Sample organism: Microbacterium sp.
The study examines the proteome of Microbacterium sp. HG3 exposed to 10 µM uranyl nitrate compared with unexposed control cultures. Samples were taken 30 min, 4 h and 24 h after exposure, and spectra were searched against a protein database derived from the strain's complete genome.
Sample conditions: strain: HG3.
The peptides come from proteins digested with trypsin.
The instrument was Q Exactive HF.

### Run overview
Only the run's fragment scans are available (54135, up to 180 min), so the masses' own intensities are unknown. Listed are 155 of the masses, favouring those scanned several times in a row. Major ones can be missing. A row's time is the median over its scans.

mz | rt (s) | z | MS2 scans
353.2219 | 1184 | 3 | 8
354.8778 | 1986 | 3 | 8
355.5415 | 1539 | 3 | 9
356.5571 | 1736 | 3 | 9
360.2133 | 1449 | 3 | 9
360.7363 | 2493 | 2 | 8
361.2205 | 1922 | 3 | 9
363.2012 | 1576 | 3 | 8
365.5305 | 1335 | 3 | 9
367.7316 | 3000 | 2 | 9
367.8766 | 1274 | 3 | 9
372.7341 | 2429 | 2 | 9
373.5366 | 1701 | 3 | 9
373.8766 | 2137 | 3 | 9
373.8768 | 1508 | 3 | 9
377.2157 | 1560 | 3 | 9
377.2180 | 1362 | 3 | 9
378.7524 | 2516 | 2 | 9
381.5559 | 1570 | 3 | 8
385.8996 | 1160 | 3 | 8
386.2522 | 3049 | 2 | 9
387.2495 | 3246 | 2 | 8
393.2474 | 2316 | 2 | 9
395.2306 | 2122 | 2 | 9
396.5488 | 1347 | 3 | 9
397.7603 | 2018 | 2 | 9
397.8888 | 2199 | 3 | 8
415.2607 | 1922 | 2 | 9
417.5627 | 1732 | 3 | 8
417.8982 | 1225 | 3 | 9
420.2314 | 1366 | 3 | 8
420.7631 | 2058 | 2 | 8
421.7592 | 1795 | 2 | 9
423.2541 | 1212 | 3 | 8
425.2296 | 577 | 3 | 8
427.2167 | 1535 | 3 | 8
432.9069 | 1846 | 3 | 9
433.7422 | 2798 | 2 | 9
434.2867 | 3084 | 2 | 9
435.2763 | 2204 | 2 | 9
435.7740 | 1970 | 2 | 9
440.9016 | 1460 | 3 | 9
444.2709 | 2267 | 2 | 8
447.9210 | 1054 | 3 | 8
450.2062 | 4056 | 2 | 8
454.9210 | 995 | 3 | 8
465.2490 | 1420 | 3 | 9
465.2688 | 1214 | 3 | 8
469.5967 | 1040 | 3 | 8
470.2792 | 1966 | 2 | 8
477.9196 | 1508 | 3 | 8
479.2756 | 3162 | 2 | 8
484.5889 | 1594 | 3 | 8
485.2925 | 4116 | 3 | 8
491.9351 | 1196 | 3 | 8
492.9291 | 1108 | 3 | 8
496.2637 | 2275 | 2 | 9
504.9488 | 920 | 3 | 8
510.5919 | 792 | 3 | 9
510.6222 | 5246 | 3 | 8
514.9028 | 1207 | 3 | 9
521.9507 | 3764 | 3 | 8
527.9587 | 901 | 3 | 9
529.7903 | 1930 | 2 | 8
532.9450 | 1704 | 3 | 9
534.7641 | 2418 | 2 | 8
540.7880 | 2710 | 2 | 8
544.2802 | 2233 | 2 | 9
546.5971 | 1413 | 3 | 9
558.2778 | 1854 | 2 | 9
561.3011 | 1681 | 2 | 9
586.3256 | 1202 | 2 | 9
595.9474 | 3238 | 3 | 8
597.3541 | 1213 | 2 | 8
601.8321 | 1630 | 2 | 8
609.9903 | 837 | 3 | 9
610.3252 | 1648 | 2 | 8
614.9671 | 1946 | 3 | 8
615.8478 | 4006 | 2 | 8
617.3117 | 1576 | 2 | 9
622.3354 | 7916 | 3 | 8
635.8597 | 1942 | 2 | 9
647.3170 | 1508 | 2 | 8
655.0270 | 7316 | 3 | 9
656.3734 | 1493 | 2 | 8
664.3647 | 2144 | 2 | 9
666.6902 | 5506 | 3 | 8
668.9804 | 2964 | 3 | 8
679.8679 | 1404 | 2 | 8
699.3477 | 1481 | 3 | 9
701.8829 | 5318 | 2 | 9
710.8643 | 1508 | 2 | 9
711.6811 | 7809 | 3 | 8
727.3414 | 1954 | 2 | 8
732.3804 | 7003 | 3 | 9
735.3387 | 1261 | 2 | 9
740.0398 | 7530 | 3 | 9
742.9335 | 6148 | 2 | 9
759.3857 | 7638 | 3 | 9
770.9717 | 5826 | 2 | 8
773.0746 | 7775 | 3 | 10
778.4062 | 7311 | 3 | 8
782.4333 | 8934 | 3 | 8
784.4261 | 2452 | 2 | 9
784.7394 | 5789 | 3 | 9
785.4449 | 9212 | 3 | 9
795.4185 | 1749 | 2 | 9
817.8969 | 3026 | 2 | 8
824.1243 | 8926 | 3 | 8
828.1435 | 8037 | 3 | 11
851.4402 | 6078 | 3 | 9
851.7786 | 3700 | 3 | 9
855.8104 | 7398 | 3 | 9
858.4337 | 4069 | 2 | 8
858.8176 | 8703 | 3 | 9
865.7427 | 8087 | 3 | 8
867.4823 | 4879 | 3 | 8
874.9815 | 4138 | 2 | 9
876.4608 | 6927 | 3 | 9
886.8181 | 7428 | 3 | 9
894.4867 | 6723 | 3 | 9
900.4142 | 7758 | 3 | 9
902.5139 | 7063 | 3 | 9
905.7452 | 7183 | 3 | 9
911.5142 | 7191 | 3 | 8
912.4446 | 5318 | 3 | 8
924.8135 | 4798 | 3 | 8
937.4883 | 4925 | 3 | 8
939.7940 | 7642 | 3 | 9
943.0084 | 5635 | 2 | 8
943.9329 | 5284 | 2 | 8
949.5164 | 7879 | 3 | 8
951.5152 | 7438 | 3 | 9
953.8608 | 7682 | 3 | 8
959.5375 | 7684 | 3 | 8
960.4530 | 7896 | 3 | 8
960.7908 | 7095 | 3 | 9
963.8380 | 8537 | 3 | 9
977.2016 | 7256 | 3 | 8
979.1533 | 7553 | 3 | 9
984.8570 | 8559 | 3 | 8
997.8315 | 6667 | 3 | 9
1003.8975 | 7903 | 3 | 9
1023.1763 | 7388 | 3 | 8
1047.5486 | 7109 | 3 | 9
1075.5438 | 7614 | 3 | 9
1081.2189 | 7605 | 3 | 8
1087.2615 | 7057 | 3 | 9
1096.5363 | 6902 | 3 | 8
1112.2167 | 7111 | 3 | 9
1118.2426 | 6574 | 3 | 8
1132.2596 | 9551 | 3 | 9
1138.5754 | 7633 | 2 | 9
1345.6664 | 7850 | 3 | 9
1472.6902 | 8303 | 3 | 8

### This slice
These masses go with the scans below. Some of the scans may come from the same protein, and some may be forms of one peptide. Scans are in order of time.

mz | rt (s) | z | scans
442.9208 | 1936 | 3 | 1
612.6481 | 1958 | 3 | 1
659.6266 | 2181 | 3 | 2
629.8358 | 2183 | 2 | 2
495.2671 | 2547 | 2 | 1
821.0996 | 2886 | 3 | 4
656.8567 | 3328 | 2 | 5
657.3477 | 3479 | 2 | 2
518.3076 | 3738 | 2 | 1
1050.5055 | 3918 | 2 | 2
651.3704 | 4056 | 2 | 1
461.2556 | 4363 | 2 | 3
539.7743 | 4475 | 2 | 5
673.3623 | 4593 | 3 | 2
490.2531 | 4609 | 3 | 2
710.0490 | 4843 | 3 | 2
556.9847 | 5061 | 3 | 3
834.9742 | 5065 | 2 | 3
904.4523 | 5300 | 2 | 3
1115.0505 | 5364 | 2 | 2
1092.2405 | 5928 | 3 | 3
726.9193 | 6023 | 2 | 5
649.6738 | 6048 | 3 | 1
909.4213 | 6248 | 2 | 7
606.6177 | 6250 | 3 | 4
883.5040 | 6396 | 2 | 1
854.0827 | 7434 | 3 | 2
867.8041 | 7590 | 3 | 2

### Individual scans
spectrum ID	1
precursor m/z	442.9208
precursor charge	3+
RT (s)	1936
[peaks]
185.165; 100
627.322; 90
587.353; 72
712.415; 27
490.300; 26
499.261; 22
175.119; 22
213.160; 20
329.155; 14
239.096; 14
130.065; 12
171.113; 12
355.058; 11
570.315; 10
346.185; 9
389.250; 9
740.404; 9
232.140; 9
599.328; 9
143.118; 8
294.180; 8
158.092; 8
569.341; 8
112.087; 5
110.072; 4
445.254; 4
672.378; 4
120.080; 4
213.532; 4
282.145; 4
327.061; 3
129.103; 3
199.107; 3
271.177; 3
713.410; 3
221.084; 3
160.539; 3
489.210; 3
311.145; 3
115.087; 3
Peak annotations:
* 175.119 = y1+
* 389.250 = y3+
* 490.300 = y4+
* 587.353 = y5+
* 294.180 = y5++
* 499.261 = b4+
* 627.322 = b6+
* 740.404 = b7+
* 158.092 = y1-NH3+
* 271.177 = y2-NH3+
* 569.341 = y5-H2O+
* 599.328 = a6+
* 712.415 = a7+
* 143.118 = internal-GI-CO
* 171.113 = internal-GI
* 199.107 = internal-PT
* 112.087 = Imm-R-NH3
Assignment: RLNDAGIPTTLR
Reliability: 99%
Protein: Probable dual-specificity RNA methyltransferase RlmN (rlmN, A0A4Y4BAH4, Microbacterium maritypicum)

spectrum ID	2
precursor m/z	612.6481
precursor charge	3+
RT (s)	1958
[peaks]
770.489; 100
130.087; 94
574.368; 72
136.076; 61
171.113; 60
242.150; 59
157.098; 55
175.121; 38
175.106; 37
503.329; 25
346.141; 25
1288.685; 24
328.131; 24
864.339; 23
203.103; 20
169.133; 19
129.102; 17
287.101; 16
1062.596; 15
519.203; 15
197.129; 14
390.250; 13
Peak annotations:
* 175.121 = y1+
* 390.250 = y3+
* 503.329 = y4+
* 574.368 = y5+
* 770.489 = y7+
* 1062.596 = y9+
* 1288.685 = y11+
* 203.103 = b2+
* 175.106 = a2+
* 169.133 = internal-PV-CO
* 171.113 = internal-VA
* 197.129 = internal-PV
* 328.131 = internal-PTM(+15.99)-H2O
* 346.141 = internal-PTM(+15.99)
* 136.076 = Imm-Y
Assignment: TTPTM(+15.99)PEYEPVALSKR
Reliability: 99%
Protein: SDR family NAD(P)-dependent oxidoreductase (F6W70_08195, A0AAD4A0A2, Microbacterium maritypicum)

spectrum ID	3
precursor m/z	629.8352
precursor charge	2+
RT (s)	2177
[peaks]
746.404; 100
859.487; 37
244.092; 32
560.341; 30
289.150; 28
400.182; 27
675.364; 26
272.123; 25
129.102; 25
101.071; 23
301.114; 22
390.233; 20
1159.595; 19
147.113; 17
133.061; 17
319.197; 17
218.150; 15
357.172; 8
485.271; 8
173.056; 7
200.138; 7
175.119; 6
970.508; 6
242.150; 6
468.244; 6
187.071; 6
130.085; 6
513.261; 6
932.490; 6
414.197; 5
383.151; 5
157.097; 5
Peak annotations:
* 147.113 = y1+
* 218.150 = y2+
* 319.197 = y3+
* 390.233 = y4+
* 560.341 = y6+
* 675.364 = y7+
* 746.404 = y8+
* 859.487 = y9+
* 1159.595 = y12+
* 157.097 = b2+
* 272.123 = b3+
* 400.182 = b4+
* 513.261 = b5+
* 130.085 = y1-NH3+
* 200.138 = y2-H2O+
* 485.271 = y10-H2O++
* 383.151 = b4-NH3+
* 129.102 = a2+
* 173.056 = internal-GD
* 187.071 = internal-AD
* 242.150 = internal-QI
* 244.092 = internal-DQ
* 301.114 = internal-GDQ
* 414.197 = internal-GDQI
* 101.071 = Imm-Q
Assignment: VGDQIADGIATAK
Reliability: 99%

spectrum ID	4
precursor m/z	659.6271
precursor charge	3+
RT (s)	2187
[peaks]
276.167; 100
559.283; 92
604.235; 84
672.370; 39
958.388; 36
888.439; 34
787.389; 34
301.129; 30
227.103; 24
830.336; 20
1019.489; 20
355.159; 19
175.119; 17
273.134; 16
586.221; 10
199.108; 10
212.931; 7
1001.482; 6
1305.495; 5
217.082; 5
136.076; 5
Peak annotations:
* 175.119 = y1+
* 276.167 = y2+
* 559.283 = y5+
* 672.370 = y6+
* 787.389 = y7+
* 888.439 = y8+
* 1019.489 = y9+
* 301.129 = b2+
* 604.235 = b5+
* 830.336 = b7+
* 958.388 = b8+
* 1305.495 = b11+
* 1001.482 = y9-H2O+
* 586.221 = b5-H2O+
* 273.134 = a2+
* 199.108 = internal-PE-CO
* 217.082 = internal-TD
* 227.103 = internal-PE
* 355.159 = internal-PEQ
* 136.076 = Imm-Y
Assignment: HYTSDPEQMTDLPADTR
Reliability: 99%
Protein: Probable dual-specificity RNA methyltransferase RlmN (rlmN, A0A4Y4BAH4, Microbacterium maritypicum)

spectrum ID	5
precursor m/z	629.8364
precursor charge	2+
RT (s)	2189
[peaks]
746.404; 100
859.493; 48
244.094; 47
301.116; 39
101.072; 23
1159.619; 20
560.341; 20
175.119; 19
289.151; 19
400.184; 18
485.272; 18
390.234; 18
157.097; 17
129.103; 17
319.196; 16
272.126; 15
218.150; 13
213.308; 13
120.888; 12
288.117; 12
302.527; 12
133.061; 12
The same precursor as scan 3 and at about the same time. The peaks in common include scan 3's b3+, b4+, y2+, y3+, y4+, y6+, y8+ and y9+.
Peak annotations:
* 218.150 = y2+
* 319.196 = y3+
* 390.234 = y4+
* 560.341 = y6+
* 746.404 = y8+
* 859.493 = y9+
* 157.097 = b2+
* 272.126 = b3+
* 400.184 = b4+
* 485.272 = y10-H2O++
* 129.103 = a2+
* 244.094 = internal-DQ
* 301.116 = internal-GDQ
* 101.072 = Imm-Q
Assignment: VGDQIADGIATAK
Reliability: 99%

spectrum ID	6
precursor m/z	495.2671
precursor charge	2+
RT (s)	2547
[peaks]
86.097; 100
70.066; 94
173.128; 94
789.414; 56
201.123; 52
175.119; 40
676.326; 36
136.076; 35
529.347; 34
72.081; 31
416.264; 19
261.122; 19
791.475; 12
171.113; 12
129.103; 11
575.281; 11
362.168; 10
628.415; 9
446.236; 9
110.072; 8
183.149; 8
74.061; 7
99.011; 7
Peak annotations:
* 175.119 = y1+
* 446.236 = y4+
* 575.281 = y5+
* 676.326 = y6+
* 789.414 = y7+
* 201.123 = b2+
* 173.128 = a2+
* 72.081 = Imm-V
* 74.061 = Imm-T
* 86.097 = Imm-L/I
Assignment: SILTEVGDR
Reliability: 99%

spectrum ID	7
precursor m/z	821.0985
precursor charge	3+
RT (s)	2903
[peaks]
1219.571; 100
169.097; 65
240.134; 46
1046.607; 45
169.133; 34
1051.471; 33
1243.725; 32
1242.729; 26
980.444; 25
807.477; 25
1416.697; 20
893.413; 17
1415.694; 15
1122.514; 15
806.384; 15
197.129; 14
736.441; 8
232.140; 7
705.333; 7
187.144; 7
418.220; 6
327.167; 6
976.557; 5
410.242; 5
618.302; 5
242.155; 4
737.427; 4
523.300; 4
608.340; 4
Peak annotations:
* 232.140 = y2+
* 418.220 = y3+
* 618.302 = y5+
* 705.333 = y6+
* 806.384 = y7+
* 893.413 = y8+
* 980.444 = y9+
* 1051.471 = y10+
* 1122.514 = y11+
* 1219.571 = y12+
* 1415.694 = y14+
* 736.441 = b8+
* 807.477 = b9+
* 1046.607 = b12+
* 1242.729 = b14+
* 169.097 = internal-AP
* 169.133 = internal-PV-CO
* 197.129 = internal-PV
* 240.134 = internal-PAA
* 327.167 = internal-PAAS
* 410.242 = internal-PAAVA
* 1243.725 = b14+ M+1
* 1416.697 = y14+ M+1
Assignment: KAPTPAAVAPAAPVPAASSTSAEWGR
Reliability: 99%

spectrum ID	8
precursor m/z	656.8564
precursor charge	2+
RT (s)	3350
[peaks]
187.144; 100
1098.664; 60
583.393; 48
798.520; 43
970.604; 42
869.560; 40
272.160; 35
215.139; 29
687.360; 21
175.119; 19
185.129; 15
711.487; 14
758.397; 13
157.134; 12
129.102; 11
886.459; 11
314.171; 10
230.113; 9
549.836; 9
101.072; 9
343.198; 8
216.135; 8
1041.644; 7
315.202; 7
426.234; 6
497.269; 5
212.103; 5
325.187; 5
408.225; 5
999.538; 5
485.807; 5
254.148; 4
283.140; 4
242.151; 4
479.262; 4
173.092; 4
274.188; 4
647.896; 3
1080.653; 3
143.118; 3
Peak annotations:
* 175.119 = y1+
* 687.360 = y6+
* 758.397 = y7+
* 886.459 = y8+
* 999.538 = y9+
* 185.129 = b2+
* 314.171 = b3+
* 157.134 = a2+
* 101.072 = Imm-Q
Assignment: ALELQAPGVMQR
Reliability: 99%
Protein: F0F1 ATP synthase subunit alpha (atpA, A0ACD4B1R8, Microbacterium maritypicum)

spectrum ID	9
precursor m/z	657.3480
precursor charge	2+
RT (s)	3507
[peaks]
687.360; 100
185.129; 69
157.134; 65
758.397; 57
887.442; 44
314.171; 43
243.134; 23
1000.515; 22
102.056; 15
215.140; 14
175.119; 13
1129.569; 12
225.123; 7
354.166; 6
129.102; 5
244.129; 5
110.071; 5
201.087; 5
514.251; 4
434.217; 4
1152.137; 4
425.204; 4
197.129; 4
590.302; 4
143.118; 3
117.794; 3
Relative to scan 8, the neutral mass is about 0.98 Da heavier. The peaks in common include that scan's b2+, b3+, y1+, y6+ and y7+. Shifted by that mass: that scan's y8+ to 887.442, y9+ to 1000.515.
Peak annotations:
* 175.119 = y1+
* 434.217 = y3+
* 590.302 = y5+
* 687.360 = y6+
* 758.397 = y7+
* 887.442 = y8+
* 1000.515 = y9+
* 1129.569 = y10+
* 185.129 = b2+
* 314.171 = b3+
* 157.134 = a2+
* 201.087 = internal-Q(+0.98)A
* 215.140 = internal-LE-CO
* 225.123 = internal-LE-H2O
* 243.134 = internal-LE
* 102.056 = Imm-E
Assignment: ALELQ(+0.98)APGVMQR
Reliability: 99%
Protein: F0F1 ATP synthase subunit alpha (atpA, A0ACD4B1R8, Microbacterium maritypicum)

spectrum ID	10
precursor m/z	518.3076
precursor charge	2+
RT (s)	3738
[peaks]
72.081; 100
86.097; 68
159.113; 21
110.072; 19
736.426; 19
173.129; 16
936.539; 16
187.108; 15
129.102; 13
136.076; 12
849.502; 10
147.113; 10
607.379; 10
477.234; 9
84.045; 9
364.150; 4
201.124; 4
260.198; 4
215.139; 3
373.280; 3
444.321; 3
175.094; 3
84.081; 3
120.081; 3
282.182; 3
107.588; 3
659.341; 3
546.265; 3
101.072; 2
Peak annotations:
* 147.113 = y1+
* 260.198 = y2+
* 373.280 = y3+
* 444.321 = y4+
* 607.379 = y5+
* 736.426 = y6+
* 849.502 = y7+
* 936.539 = y8+
* 187.108 = b2+
* 129.102 = y1-H2O+
* 282.182 = b3-H2O+
* 159.113 = a2+
* 173.129 = internal-SI-CO
* 201.124 = internal-SI
* 364.150 = internal-EYA
* 477.234 = internal-IEYA
* 72.081 = Imm-V
* 84.045 = Imm-E-H2O
* 84.081 = Imm-K-NH3
* 86.097 = Imm-L/I
* 136.076 = Imm-Y
Assignment: VSIEYALIK
Reliability: 99%
Protein: Probable dual-specificity RNA methyltransferase RlmN (rlmN, A0A4Y4BAH4, Microbacterium maritypicum)

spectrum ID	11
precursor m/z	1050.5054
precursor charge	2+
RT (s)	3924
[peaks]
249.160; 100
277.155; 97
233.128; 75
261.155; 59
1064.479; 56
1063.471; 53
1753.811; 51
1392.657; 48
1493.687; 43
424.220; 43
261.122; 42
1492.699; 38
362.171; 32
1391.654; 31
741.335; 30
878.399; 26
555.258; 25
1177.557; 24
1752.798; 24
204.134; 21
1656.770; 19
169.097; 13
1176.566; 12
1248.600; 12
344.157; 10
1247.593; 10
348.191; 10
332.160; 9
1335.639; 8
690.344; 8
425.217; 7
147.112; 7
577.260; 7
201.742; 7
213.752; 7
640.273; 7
Peak annotations:
* 147.112 = y1+
* 204.134 = y2+
* 261.155 = y3+
* 424.220 = y4+
* 555.258 = y5+
* 741.335 = y6+
* 878.399 = y7+
* 1063.471 = y9+
* 1176.566 = y10+
* 1247.593 = y11+
* 1391.654 = y13+
* 1492.699 = y14+
* 1752.798 = y16+
* 277.155 = b2+
* 348.191 = b3+
* 249.160 = a2+
* 169.097 = internal-AP
* 233.128 = internal-PY-CO
* 261.122 = internal-PY
* 332.160 = internal-APY
* 362.171 = internal-PYT
* 577.260 = internal-PYTGSA
* 1064.479 = y9+ M+1
* 1248.600 = y11+ M+1
* 1392.657 = y13+ M+1
Assignment: YLAPYTGSAIGQHWMYGGK
Reliability: 99%
Protein: F0F1 ATP synthase subunit alpha (atpA, A0ACD4B1R8, Microbacterium maritypicum)

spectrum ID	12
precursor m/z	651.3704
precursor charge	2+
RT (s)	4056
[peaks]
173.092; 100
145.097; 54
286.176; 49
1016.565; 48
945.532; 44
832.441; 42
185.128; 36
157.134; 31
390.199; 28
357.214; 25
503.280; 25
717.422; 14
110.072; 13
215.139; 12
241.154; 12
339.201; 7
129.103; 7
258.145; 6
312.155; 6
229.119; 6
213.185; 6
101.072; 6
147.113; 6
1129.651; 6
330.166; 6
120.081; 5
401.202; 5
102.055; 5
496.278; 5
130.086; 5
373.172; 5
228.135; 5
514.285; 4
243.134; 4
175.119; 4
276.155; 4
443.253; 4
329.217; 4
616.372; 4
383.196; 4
Peak annotations:
* 147.113 = y1+
* 276.155 = y2+
* 390.199 = y3+
* 503.280 = y4+
* 616.372 = y5+
* 717.422 = y6+
* 832.441 = y7+
* 945.532 = y8+
* 1016.565 = y9+
* 1129.651 = y10+
* 173.092 = b2+
* 286.176 = b3+
* 357.214 = b4+
* 129.103 = y1-H2O+
* 130.086 = y1-NH3+
* 258.145 = y2-H2O+
* 373.172 = y3-NH3+
* 339.201 = b4-H2O+
* 145.097 = a2+
* 329.217 = a4+
* 157.134 = internal-AI-CO
* 185.128 = internal-AI
* 215.139 = internal-TI
* 228.135 = internal-IN
* 229.119 = internal-ID
* 312.155 = internal-IDT-H2O
* 330.166 = internal-IDT
* 401.202 = internal-AIDT
* 443.253 = internal-IDTI
Assignment: TAIAIDTIINQ(+0.98)K
Reliability: 95%
Protein: F0F1 ATP synthase subunit alpha (atpA, A0ACD4B1R8, Microbacterium maritypicum)

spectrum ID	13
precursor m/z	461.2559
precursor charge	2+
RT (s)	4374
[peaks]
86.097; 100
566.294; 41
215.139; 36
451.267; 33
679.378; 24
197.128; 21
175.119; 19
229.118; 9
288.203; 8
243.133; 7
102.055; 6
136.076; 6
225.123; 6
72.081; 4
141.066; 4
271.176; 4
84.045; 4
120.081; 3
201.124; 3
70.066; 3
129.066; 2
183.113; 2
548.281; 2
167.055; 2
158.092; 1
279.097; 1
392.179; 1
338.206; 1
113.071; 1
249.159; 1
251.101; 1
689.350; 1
Peak annotations:
* 175.119 = y1+
* 288.203 = y2+
* 451.267 = y3+
* 566.294 = y4+
* 679.378 = y5+
* 243.133 = b2+
* 158.092 = y1-NH3+
* 271.176 = y2-NH3+
* 548.281 = y4-H2O+
* 225.123 = b2-H2O+
* 338.206 = b3-H2O+
* 102.055 = a1+
* 215.139 = a2+
* 201.124 = internal-LD-CO
* 229.118 = internal-LD
* 251.101 = internal-DY-CO
* 279.097 = internal-DY
* 392.179 = internal-LDY
* 84.045 = Imm-E-H2O
* 86.097 = Imm-L/I
* 136.076 = Imm-Y
Assignment: ELLDYLR
Reliability: 99%
Protein: F0F1 ATP synthase subunit alpha (atpA, A0ACD4B1R8, Microbacterium maritypicum)

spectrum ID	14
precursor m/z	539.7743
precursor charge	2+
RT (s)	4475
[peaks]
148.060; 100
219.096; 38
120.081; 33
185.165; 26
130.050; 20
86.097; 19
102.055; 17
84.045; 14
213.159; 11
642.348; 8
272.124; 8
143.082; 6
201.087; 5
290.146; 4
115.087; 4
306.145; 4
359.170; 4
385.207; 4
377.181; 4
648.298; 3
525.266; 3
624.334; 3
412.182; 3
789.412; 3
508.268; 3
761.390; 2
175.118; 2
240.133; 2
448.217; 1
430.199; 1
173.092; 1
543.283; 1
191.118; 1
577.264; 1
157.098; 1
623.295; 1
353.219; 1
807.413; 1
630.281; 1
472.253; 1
Peak annotations:
* 148.060 = y1+
* 219.096 = y2+
* 213.159 = b2+
* 385.207 = b4+
* 642.348 = b7+
* 789.412 = b8+
* 130.050 = y1-H2O+
* 201.087 = y2-H2O+
* 272.124 = y3-H2O+
* 577.264 = y6-H2O+
* 624.334 = b7-H2O+
* 185.165 = a2+
* 115.087 = internal-AA-CO
* 143.082 = internal-AA
* 157.098 = internal-VG
* 306.145 = internal-SAF
* 377.181 = internal-SAFA
* 84.045 = Imm-E-H2O
* 86.097 = Imm-L/I
* 102.055 = Imm-E
* 120.081 = Imm-F
Assignment: LVGDVSAFAAE
Reliability: 99%
Protein: SDR family NAD(P)-dependent oxidoreductase (F6W70_08195, A0AAD4A0A2, Microbacterium maritypicum)

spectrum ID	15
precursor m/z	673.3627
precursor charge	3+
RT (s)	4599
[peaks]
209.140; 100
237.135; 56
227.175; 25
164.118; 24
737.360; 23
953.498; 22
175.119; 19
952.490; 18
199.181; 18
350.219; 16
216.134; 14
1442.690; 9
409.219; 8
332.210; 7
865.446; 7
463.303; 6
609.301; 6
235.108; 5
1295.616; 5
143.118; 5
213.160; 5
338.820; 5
Peak annotations:
* 175.119 = y1+
* 409.219 = y3+
* 609.301 = y5+
* 737.360 = y6+
* 865.446 = y7+
* 952.490 = y8+
* 1295.616 = y11+
* 1442.690 = y12+
* 237.135 = b2+
* 350.219 = b3+
* 463.303 = b4+
* 953.498 = b8+
* 332.210 = b3-H2O+
* 209.140 = a2+
* 199.181 = internal-LI-CO
* 213.160 = internal-VL
* 216.134 = internal-SK
* 227.175 = internal-LI
* 235.108 = internal-AY
Assignment: HVLIIFDDLSKQAEAYR
Reliability: 99%
Protein: F0F1 ATP synthase subunit alpha (atpA, A0ACD4B1R8, Microbacterium maritypicum)

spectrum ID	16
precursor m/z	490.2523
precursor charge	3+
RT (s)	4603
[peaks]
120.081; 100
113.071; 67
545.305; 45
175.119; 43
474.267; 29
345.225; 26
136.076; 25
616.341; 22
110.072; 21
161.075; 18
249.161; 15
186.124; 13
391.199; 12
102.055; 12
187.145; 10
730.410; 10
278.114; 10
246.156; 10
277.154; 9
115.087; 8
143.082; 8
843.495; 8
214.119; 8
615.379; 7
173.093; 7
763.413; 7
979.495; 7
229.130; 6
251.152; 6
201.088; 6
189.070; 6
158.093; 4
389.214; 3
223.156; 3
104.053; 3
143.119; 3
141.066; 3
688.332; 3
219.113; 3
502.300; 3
Peak annotations:
* 175.119 = y1+
* 246.156 = y2+
* 345.225 = y3+
* 474.267 = y4+
* 545.305 = y5+
* 616.341 = y6+
* 763.413 = y7+
* 979.495 = y9+
* 277.154 = b2+
* 391.199 = b3+
* 158.093 = y1-NH3+
* 229.130 = y2-NH3+
* 688.332 = b6-H2O+
* 249.161 = a2+
* 115.087 = internal-AA-CO
* 143.082 = internal-AA
* 173.093 = internal-AE-CO
* 186.124 = internal-NV-CO
* 201.088 = internal-AE
* 214.119 = internal-NV
* 219.113 = internal-FA
* 278.114 = internal-YN
* 102.055 = Imm-E
* 120.081 = Imm-F
* 136.076 = Imm-Y
Assignment: LYNVSEFAAEVAR
Reliability: 99%
Protein: a variant or close relative of SDR family NAD(P)-dependent oxidoreductase (F6W70_08195, A0AAD4A0A2, Microbacterium maritypicum)
Likely interfering peptide: GMGELHLDILVDR/3 at m/z 489.93, with b2+ 189.070, y3+ 389.214, y4+ 502.300, y5+ 615.379, y6+ 730.410, y7+ 843.495

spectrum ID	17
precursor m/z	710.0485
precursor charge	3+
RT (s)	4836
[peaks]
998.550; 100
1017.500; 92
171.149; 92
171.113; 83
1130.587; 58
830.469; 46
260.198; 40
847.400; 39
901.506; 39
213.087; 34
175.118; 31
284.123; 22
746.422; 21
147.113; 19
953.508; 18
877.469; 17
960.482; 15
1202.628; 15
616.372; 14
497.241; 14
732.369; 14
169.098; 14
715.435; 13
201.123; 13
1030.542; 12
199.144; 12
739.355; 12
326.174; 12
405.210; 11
Peak annotations:
* 147.113 = y1+
* 260.198 = y2+
* 616.372 = y5+
* 715.435 = y6+
* 830.469 = y7+
* 901.506 = y8+
* 998.550 = y9+
* 171.113 = b2+
* 1017.500 = b9+
* 1130.587 = b10+
* 953.508 = b9-CH4SO+
* 169.098 = internal-PA
* 201.123 = internal-SL
* 284.123 = internal-PAD
* 326.174 = internal-DLP
Assignment: AVDSLM(+15.99)RLDLPADVNIEIK
Reliability: 99%
Protein: 30S ribosomal protein S10 (rpsJ, A0ACD4B4C1, Microbacterium maritypicum)

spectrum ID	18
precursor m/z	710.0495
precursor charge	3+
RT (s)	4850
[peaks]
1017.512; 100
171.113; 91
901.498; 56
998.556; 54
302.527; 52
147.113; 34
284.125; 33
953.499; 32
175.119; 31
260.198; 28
Same precursor as scan 17 and at about the same time. Shared peaks include that scan's b2+, b9+, y1+, y2+, y8+ and y9+.
Peak annotations:
* 147.113 = y1+
* 260.198 = y2+
* 901.498 = y8+
* 998.556 = y9+
* 171.113 = b2+
* 1017.512 = b9+
* 284.125 = internal-PAD
Assignment: AVDSLM(+15.99)RLDLPADVNIEIK
Reliability: 90%
Protein: 30S ribosomal protein S10 (rpsJ, A0ACD4B4C1, Microbacterium maritypicum)

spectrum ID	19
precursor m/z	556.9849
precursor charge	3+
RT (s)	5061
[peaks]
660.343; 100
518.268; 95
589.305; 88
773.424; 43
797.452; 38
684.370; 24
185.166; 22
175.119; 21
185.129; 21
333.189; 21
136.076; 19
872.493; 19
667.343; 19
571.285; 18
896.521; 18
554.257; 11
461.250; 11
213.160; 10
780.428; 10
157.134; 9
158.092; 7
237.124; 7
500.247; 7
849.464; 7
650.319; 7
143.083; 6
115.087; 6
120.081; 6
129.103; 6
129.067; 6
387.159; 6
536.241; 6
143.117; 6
Peak annotations:
* 175.119 = y1+
* 333.189 = y3+
* 461.250 = y4+
* 518.268 = y5+
* 589.305 = y6+
* 660.343 = y7+
* 773.424 = y8+
* 872.493 = y9+
* 387.159 = b4+
* 500.247 = b5+
* 571.285 = b6+
* 684.370 = b7+
* 797.452 = b8+
* 896.521 = b9+
* 158.092 = y1-NH3+
* 554.257 = b6-NH3+
* 667.343 = b7-NH3+
* 780.428 = b8-NH3+
* 115.087 = internal-AA-CO
* 129.067 = internal-AG
* 143.083 = internal-AA
* 157.134 = internal-LA-CO
* 185.129 = internal-LA
* 185.166 = internal-IV-CO
* 213.160 = internal-IV
Assignment: TGNNLAIIVLAAGQGTR
Reliability: 99%
Protein: Bifunctional protein GlmU (glmU, A0AAD3ZY69, Microbacterium maritypicum)

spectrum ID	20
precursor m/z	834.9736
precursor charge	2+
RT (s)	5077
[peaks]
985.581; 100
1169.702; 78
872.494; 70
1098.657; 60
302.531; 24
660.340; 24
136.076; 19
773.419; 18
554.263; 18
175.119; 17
The same neutral mass as scan 19, in a different charge state and at about the same time. Shared peaks include that scan's y1+, y7+, y8+ and y9+.
Peak annotations:
* 175.119 = y1+
* 660.340 = y7+
* 773.419 = y8+
* 872.494 = y9+
* 985.581 = y10+
* 1098.657 = y11+
* 1169.702 = y12+
* 554.263 = b6-NH3+
Assignment: TGNNLAIIVLAAGQGTR
Reliability: 90%
Protein: Bifunctional protein GlmU (glmU, A0AAD3ZY69, Microbacterium maritypicum)

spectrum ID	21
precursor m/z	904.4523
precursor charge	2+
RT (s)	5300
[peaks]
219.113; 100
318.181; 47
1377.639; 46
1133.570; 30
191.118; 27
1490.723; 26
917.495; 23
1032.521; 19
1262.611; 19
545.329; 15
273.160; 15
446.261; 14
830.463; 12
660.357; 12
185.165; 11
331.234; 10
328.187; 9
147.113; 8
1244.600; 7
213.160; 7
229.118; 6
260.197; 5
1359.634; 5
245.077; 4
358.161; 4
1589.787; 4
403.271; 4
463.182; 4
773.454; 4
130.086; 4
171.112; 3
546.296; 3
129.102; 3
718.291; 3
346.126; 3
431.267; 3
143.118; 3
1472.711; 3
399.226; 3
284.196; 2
Peak annotations:
* 147.113 = y1+
* 260.197 = y2+
* 331.234 = y3+
* 446.261 = y4+
* 545.329 = y5+
* 660.357 = y6+
* 830.463 = y8+
* 917.495 = y9+
* 1032.521 = y10+
* 1133.570 = y11+
* 1262.611 = y12+
* 1377.639 = y13+
* 1490.723 = y14+
* 1589.787 = y15+
* 219.113 = b2+
* 318.181 = b3+
* 431.267 = b4+
* 546.296 = b5+
* 129.102 = y1-H2O+
* 130.086 = y1-NH3+
* 1244.600 = y12-H2O+
* 1359.634 = y13-H2O+
* 1472.711 = y14-H2O+
* 191.118 = a2+
* 403.271 = a4+
* 143.118 = internal-AV-CO
* 171.112 = internal-AV
* 185.165 = internal-VL-CO
* 213.160 = internal-VL
* 229.118 = internal-LD
* 245.077 = internal-DE
* 284.196 = internal-AVL
* 328.187 = internal-VLD
* 346.126 = internal-DET
* 358.161 = internal-LDE
* 399.226 = internal-AVLD
Assignment: FAVLDETDSGLDVDALK
Reliability: 99%

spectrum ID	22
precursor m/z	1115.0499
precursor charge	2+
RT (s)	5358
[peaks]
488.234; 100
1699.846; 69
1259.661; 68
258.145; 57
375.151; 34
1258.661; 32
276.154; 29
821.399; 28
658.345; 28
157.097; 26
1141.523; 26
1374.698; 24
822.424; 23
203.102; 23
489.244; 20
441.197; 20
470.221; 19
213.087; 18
Peak annotations:
* 276.154 = y2+
* 488.234 = y4+
* 658.345 = y6+
* 821.399 = y7+
* 1258.661 = y11+
* 157.097 = b2+
* 258.145 = b3+
* 470.221 = y4-H2O+
* 203.102 = internal-TT
* 213.087 = internal-DP
* 375.151 = internal-TTGD
* 441.197 = internal-DPDI
Assignment: GVTTGDPDIDPNLLYGLPDEK
Reliability: 90%

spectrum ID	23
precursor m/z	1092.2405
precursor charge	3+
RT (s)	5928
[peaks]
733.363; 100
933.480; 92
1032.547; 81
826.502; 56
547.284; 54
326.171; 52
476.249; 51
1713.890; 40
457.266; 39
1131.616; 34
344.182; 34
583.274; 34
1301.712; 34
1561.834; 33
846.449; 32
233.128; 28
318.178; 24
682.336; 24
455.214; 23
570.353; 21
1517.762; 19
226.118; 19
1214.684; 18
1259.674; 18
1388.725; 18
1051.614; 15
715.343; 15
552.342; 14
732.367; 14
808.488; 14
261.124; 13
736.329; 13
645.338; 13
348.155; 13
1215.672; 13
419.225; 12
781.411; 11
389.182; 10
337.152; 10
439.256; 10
Peak annotations:
* 318.178 = y3+
* 419.225 = y4+
* 476.249 = y5+
* 547.284 = y6+
* 733.363 = y7+
* 846.449 = y8+
* 933.480 = y9+
* 1032.547 = y10+
* 1131.616 = y11+
* 1259.674 = y12+
* 1388.725 = y13+
* 1517.762 = y14+
* 1713.890 = y16+
* 344.182 = b3+
* 457.266 = b4+
* 570.353 = b5+
* 826.502 = b7+
* 1051.614 = b9+
* 1214.684 = b10+
* 1301.712 = b11+
* 1561.834 = b13+
* 781.411 = b13++
* 326.171 = b3-H2O+
* 439.256 = b4-H2O+
* 552.342 = b5-H2O+
* 808.488 = b7-H2O+
* 226.118 = internal-QP
* 233.128 = internal-PY-CO
* 261.124 = internal-PY
* 348.155 = internal-YSP
* 389.182 = internal-PQY
* 455.214 = internal-PVEE
* 583.274 = internal-PVEEQ
* 736.329 = internal-PQYSPY
Assignment: LTELLKQPQYSPYPVEEQVVSIWAGTNGK
Reliability: 99%
Protein: F0F1 ATP synthase subunit alpha (atpA, A0ACD4B1R8, Microbacterium maritypicum)

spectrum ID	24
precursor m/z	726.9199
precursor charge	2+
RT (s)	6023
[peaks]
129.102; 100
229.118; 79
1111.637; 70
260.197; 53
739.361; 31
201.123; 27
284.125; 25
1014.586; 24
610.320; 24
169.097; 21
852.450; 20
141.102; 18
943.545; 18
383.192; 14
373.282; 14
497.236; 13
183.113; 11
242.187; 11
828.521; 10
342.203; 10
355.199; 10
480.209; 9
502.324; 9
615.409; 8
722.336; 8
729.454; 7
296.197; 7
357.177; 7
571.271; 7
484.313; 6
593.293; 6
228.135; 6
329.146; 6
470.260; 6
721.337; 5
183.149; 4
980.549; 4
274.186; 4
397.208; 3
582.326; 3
Peak annotations:
* 260.197 = y2+
* 373.282 = y3+
* 502.324 = y4+
* 615.409 = y5+
* 729.454 = y6+
* 828.521 = y7+
* 943.545 = y8+
* 1014.586 = y9+
* 1111.637 = y10+
* 229.118 = b2+
* 342.203 = b3+
* 242.187 = y2-H2O+
* 484.313 = y4-H2O+
* 201.123 = a2+
* 141.102 = internal-PA-CO
* 169.097 = internal-PA
* 228.135 = internal-NI
* 284.125 = internal-PAD
* 329.146 = internal-DVN
* 357.177 = internal-NIE
* 383.192 = internal-PADV
* 397.208 = internal-DLPA
* 470.260 = internal-NIEI
* 497.236 = internal-PADVN
* 610.320 = internal-PADVNI
Assignment: LDLPADVNIEIKL
Reliability: 99%
Protein: 30S ribosomal protein S10 (rpsJ, A0ACD4B4C1, Microbacterium maritypicum)

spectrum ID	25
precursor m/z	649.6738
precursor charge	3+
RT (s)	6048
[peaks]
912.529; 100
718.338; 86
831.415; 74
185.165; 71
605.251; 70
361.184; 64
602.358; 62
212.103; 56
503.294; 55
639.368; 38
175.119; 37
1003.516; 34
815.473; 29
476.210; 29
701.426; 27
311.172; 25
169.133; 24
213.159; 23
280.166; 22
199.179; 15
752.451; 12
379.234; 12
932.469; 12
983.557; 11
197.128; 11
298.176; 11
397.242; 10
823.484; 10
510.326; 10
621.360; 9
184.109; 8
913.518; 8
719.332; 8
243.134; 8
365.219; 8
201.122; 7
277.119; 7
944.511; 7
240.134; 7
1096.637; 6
Peak annotations:
* 175.119 = y1+
* 361.184 = y3+
* 476.210 = y4+
* 605.251 = y5+
* 718.338 = y6+
* 831.415 = y7+
* 944.511 = y8+
* 932.469 = b8+
* 1003.516 = b9+
* 240.134 = b2-H2O+
Assignment: EKVLDAFEAILIEDGER
Reliability: 99%
Likely interfering peptide: LVPVTVIELAPNVVTQVR/3 at m/z 649.73, with b2+ 213.159, y4+ 503.294, b5+ 510.326, y7+ 815.473, y8+ 912.529

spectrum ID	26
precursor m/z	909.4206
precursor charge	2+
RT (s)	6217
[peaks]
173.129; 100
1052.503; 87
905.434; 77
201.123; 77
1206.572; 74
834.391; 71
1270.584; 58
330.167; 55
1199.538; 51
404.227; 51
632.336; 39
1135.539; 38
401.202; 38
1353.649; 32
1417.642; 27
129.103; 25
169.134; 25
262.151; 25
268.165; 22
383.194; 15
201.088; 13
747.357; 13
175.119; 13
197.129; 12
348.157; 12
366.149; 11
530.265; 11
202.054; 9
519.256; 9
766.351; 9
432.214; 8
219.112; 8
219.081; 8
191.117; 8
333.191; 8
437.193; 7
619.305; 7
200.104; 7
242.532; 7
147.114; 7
Peak annotations:
* 175.119 = y1+
* 262.151 = y2+
* 333.191 = y3+
* 404.227 = y4+
* 519.256 = y5+
* 632.336 = y6+
* 747.357 = y7+
* 834.391 = y8+
* 905.434 = y9+
* 1052.503 = y10+
* 1199.538 = y11+
* 1270.584 = y12+
* 1417.642 = y13+
* 201.123 = b2+
* 330.167 = b3+
* 401.202 = b4+
* 619.305 = b6+
* 766.351 = b7+
* 1135.539 = y11-CH4SO+
* 1206.572 = y12-CH4SO+
* 1353.649 = y13-CH4SO+
* 383.194 = b4-H2O+
* 530.265 = b5-H2O+
* 173.129 = a2+
* 191.117 = internal-AF-CO
* 201.088 = internal-EA
* 219.081 = internal-AM(+15.99)
* 219.112 = internal-AF
* 348.157 = internal-EAF
* 366.149 = internal-FAM(+15.99)
Assignment: SLEAFAM(+15.99)FASDLDAASR
Reliability: 99%
Protein: F0F1 ATP synthase subunit alpha (atpA, A0ACD4B1R8, Microbacterium maritypicum)

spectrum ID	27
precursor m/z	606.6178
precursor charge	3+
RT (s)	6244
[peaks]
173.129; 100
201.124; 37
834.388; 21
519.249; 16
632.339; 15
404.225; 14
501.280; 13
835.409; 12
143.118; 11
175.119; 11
Same neutral mass as scan 26, at another charge and at about the same time. Shared peaks include scan 26's b2+, y1+, y4+, y5+, y6+ and y8+.
Peak annotations:
* 175.119 = y1+
* 404.225 = y4+
* 519.249 = y5+
* 632.339 = y6+
* 834.388 = y8+
* 201.124 = b2+
* 173.129 = a2+
Assignment: SLEAFAM(+15.99)FASDLDAASR
Reliability: 90%
Protein: F0F1 ATP synthase subunit alpha (atpA, A0ACD4B1R8, Microbacterium maritypicum)

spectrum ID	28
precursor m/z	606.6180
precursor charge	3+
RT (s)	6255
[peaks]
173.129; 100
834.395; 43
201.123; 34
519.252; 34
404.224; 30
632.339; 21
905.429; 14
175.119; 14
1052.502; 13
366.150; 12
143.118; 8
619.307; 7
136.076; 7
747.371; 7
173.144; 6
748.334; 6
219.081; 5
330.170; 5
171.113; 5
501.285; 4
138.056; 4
The same precursor as scan 27 and at about the same time. The peaks in common include that scan's b2+, y1+, y4+, y5+, y6+ and y8+.
Peak annotations:
* 175.119 = y1+
* 404.224 = y4+
* 519.252 = y5+
* 632.339 = y6+
* 747.371 = y7+
* 834.395 = y8+
* 905.429 = y9+
* 1052.502 = y10+
* 201.123 = b2+
* 330.170 = b3+
* 619.307 = b6+
* 748.334 = b7-H2O+
* 173.129 = a2+
* 219.081 = internal-AM(+15.99)
* 366.150 = internal-FAM(+15.99)
Assignment: SLEAFAM(+15.99)FASDLDAASR
Reliability: 99%
Protein: F0F1 ATP synthase subunit alpha (atpA, A0ACD4B1R8, Microbacterium maritypicum)

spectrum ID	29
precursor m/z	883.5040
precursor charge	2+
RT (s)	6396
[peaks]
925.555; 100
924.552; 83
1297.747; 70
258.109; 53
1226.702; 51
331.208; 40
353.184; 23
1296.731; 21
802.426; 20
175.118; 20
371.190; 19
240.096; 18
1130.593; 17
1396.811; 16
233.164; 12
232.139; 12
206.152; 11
Peak annotations:
* 175.118 = y1+
* 924.552 = y8+
* 1296.731 = y12+
* 258.109 = b2+
* 371.190 = b3+
* 240.096 = b2-H2O+
* 353.184 = b3-H2O+
Assignment: EQLVAGMLPPLLTEVR
Reliability: 90%
Protein: Probable dual-specificity RNA methyltransferase RlmN (rlmN, A0A4Y4BAH4, Microbacterium maritypicum)

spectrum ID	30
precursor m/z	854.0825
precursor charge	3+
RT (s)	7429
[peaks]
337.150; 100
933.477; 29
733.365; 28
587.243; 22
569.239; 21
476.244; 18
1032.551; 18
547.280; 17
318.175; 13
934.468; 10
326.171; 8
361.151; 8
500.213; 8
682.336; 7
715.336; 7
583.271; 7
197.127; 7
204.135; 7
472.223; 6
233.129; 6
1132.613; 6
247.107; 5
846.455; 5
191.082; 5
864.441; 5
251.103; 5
Against scan 23, this peptide measures about 714.47 Da lighter. Recurring here: scan 23's y3+, y5+, y6+, y7+, y8+, y9+ and y10+. Moved by the same mass: scan 23's b10+ to 500.213 (b4+ here), b11+ to 587.243 (b5+ here).
Peak annotations:
* 204.135 = y2+
* 318.175 = y3+
* 476.244 = y5+
* 547.280 = y6+
* 733.365 = y7+
* 846.455 = y8+
* 933.477 = y9+
* 1032.551 = y10+
* 337.150 = b3+
* 500.213 = b4+
* 587.243 = b5+
* 191.082 = b2-H2O+
* 569.239 = b5-H2O+
* 197.127 = internal-PV
* 251.103 = internal-YS
* 326.171 = internal-PVE
* 583.271 = internal-PVEEQ
* 682.336 = internal-PVEEQV
Assignment: (-17.03)-QPQYSPYPVEEQVVSIWAGTNGK
Reliability: 99%
Protein: F0F1 ATP synthase subunit alpha (atpA, A0ACD4B1R8, Microbacterium maritypicum)

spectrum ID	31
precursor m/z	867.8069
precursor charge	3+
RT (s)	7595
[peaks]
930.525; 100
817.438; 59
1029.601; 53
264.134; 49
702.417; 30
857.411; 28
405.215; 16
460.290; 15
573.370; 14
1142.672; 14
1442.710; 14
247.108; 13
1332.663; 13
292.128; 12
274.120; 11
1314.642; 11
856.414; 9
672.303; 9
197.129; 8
Peak annotations:
* 460.290 = y4+
* 573.370 = y5+
* 702.417 = y6+
* 817.438 = y7+
* 930.525 = y8+
* 1029.601 = y9+
* 1142.672 = y10+
* 292.128 = b2+
* 405.215 = b3+
* 274.120 = b2-H2O+
* 1314.642 = b12-NH3+
* 1442.710 = b13-NH3+
* 264.134 = a2+
Assignment: QYLALGDRDDLAQLVLDELALTR
Reliability: 90%

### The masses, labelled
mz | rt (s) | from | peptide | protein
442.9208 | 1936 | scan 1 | RLNDAGIPTTLR | rlmN
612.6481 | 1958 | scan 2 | TTPTM(+15.99)PEYEPVALSKR | SDR family NAD(P)-dependent oxidoreductase (A0AAD4A0A2)
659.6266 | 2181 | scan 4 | HYTSDPEQMTDLPADTR | rlmN
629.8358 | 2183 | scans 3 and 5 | VGDQIADGIATAK | -
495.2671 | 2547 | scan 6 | SILTEVGDR | -
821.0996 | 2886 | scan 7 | KAPTPAAVAPAAPVPAASSTSAEWGR | -
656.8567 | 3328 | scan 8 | ALELQAPGVMQR | atpA
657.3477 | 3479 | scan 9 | ALELQ(+0.98)APGVMQR | atpA
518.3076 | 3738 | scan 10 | VSIEYALIK | rlmN
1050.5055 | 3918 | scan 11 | YLAPYTGSAIGQHWMYGGK | atpA
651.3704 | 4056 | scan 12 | TAIAIDTIINQ(+0.98)K | atpA
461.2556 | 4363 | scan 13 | ELLDYLR | atpA
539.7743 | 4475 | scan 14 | LVGDVSAFAAE | SDR family NAD(P)-dependent oxidoreductase (A0AAD4A0A2)
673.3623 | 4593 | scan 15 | HVLIIFDDLSKQAEAYR | atpA
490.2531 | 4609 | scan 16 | LYNVSEFAAEVAR | a variant or close relative of SDR family NAD(P)-dependent oxidoreductase (A0AAD4A0A2)
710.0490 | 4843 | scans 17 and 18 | AVDSLM(+15.99)RLDLPADVNIEIK | rpsJ
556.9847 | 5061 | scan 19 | TGNNLAIIVLAAGQGTR | glmU
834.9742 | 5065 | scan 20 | TGNNLAIIVLAAGQGTR | glmU
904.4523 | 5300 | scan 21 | FAVLDETDSGLDVDALK | -
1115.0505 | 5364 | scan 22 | GVTTGDPDIDPNLLYGLPDEK | -
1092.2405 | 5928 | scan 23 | LTELLKQPQYSPYPVEEQVVSIWAGTNGK | atpA
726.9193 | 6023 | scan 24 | LDLPADVNIEIKL | rpsJ
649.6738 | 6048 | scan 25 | EKVLDAFEAILIEDGER | -
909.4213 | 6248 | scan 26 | SLEAFAM(+15.99)FASDLDAASR | atpA
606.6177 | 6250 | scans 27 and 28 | SLEAFAM(+15.99)FASDLDAASR | atpA
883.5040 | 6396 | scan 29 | EQLVAGMLPPLLTEVR | rlmN
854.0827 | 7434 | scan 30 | (-17.03)-QPQYSPYPVEEQVVSIWAGTNGK | atpA
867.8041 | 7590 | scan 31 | QYLALGDRDDLAQLVLDELALTR | -

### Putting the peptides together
- Scans 1, 4, 10 and 29: 4 peptides of Probable dual-specificity RNA methyltransferase RlmN (rlmN, A0A4Y4BAH4, Microbacterium maritypicum). These scans cover residues 101-133, 333-341 and 394-405 of its 433 residues.
- Scans 2, 14 and 16: 3 peptides of SDR family NAD(P)-dependent oxidoreductase (F6W70_08195, A0AAD4A0A2, Microbacterium maritypicum) or of its close relatives.
- Scans 8, 9, 11, 12, 13, 15, 23, 26, 27, 28 and 30: 8 peptides of F0F1 ATP synthase subunit alpha (atpA, A0ACD4B1R8, Microbacterium maritypicum). These scans cover residues 132-143, 180-191, 248-283, 403-419, 428-456 and 471-477 of its 546 residues.
- Scans 17, 18 and 24: 2 peptides of 30S ribosomal protein S10 (rpsJ, A0ACD4B4C1, Microbacterium maritypicum). These scans cover residues 83-102 of its 102 residues.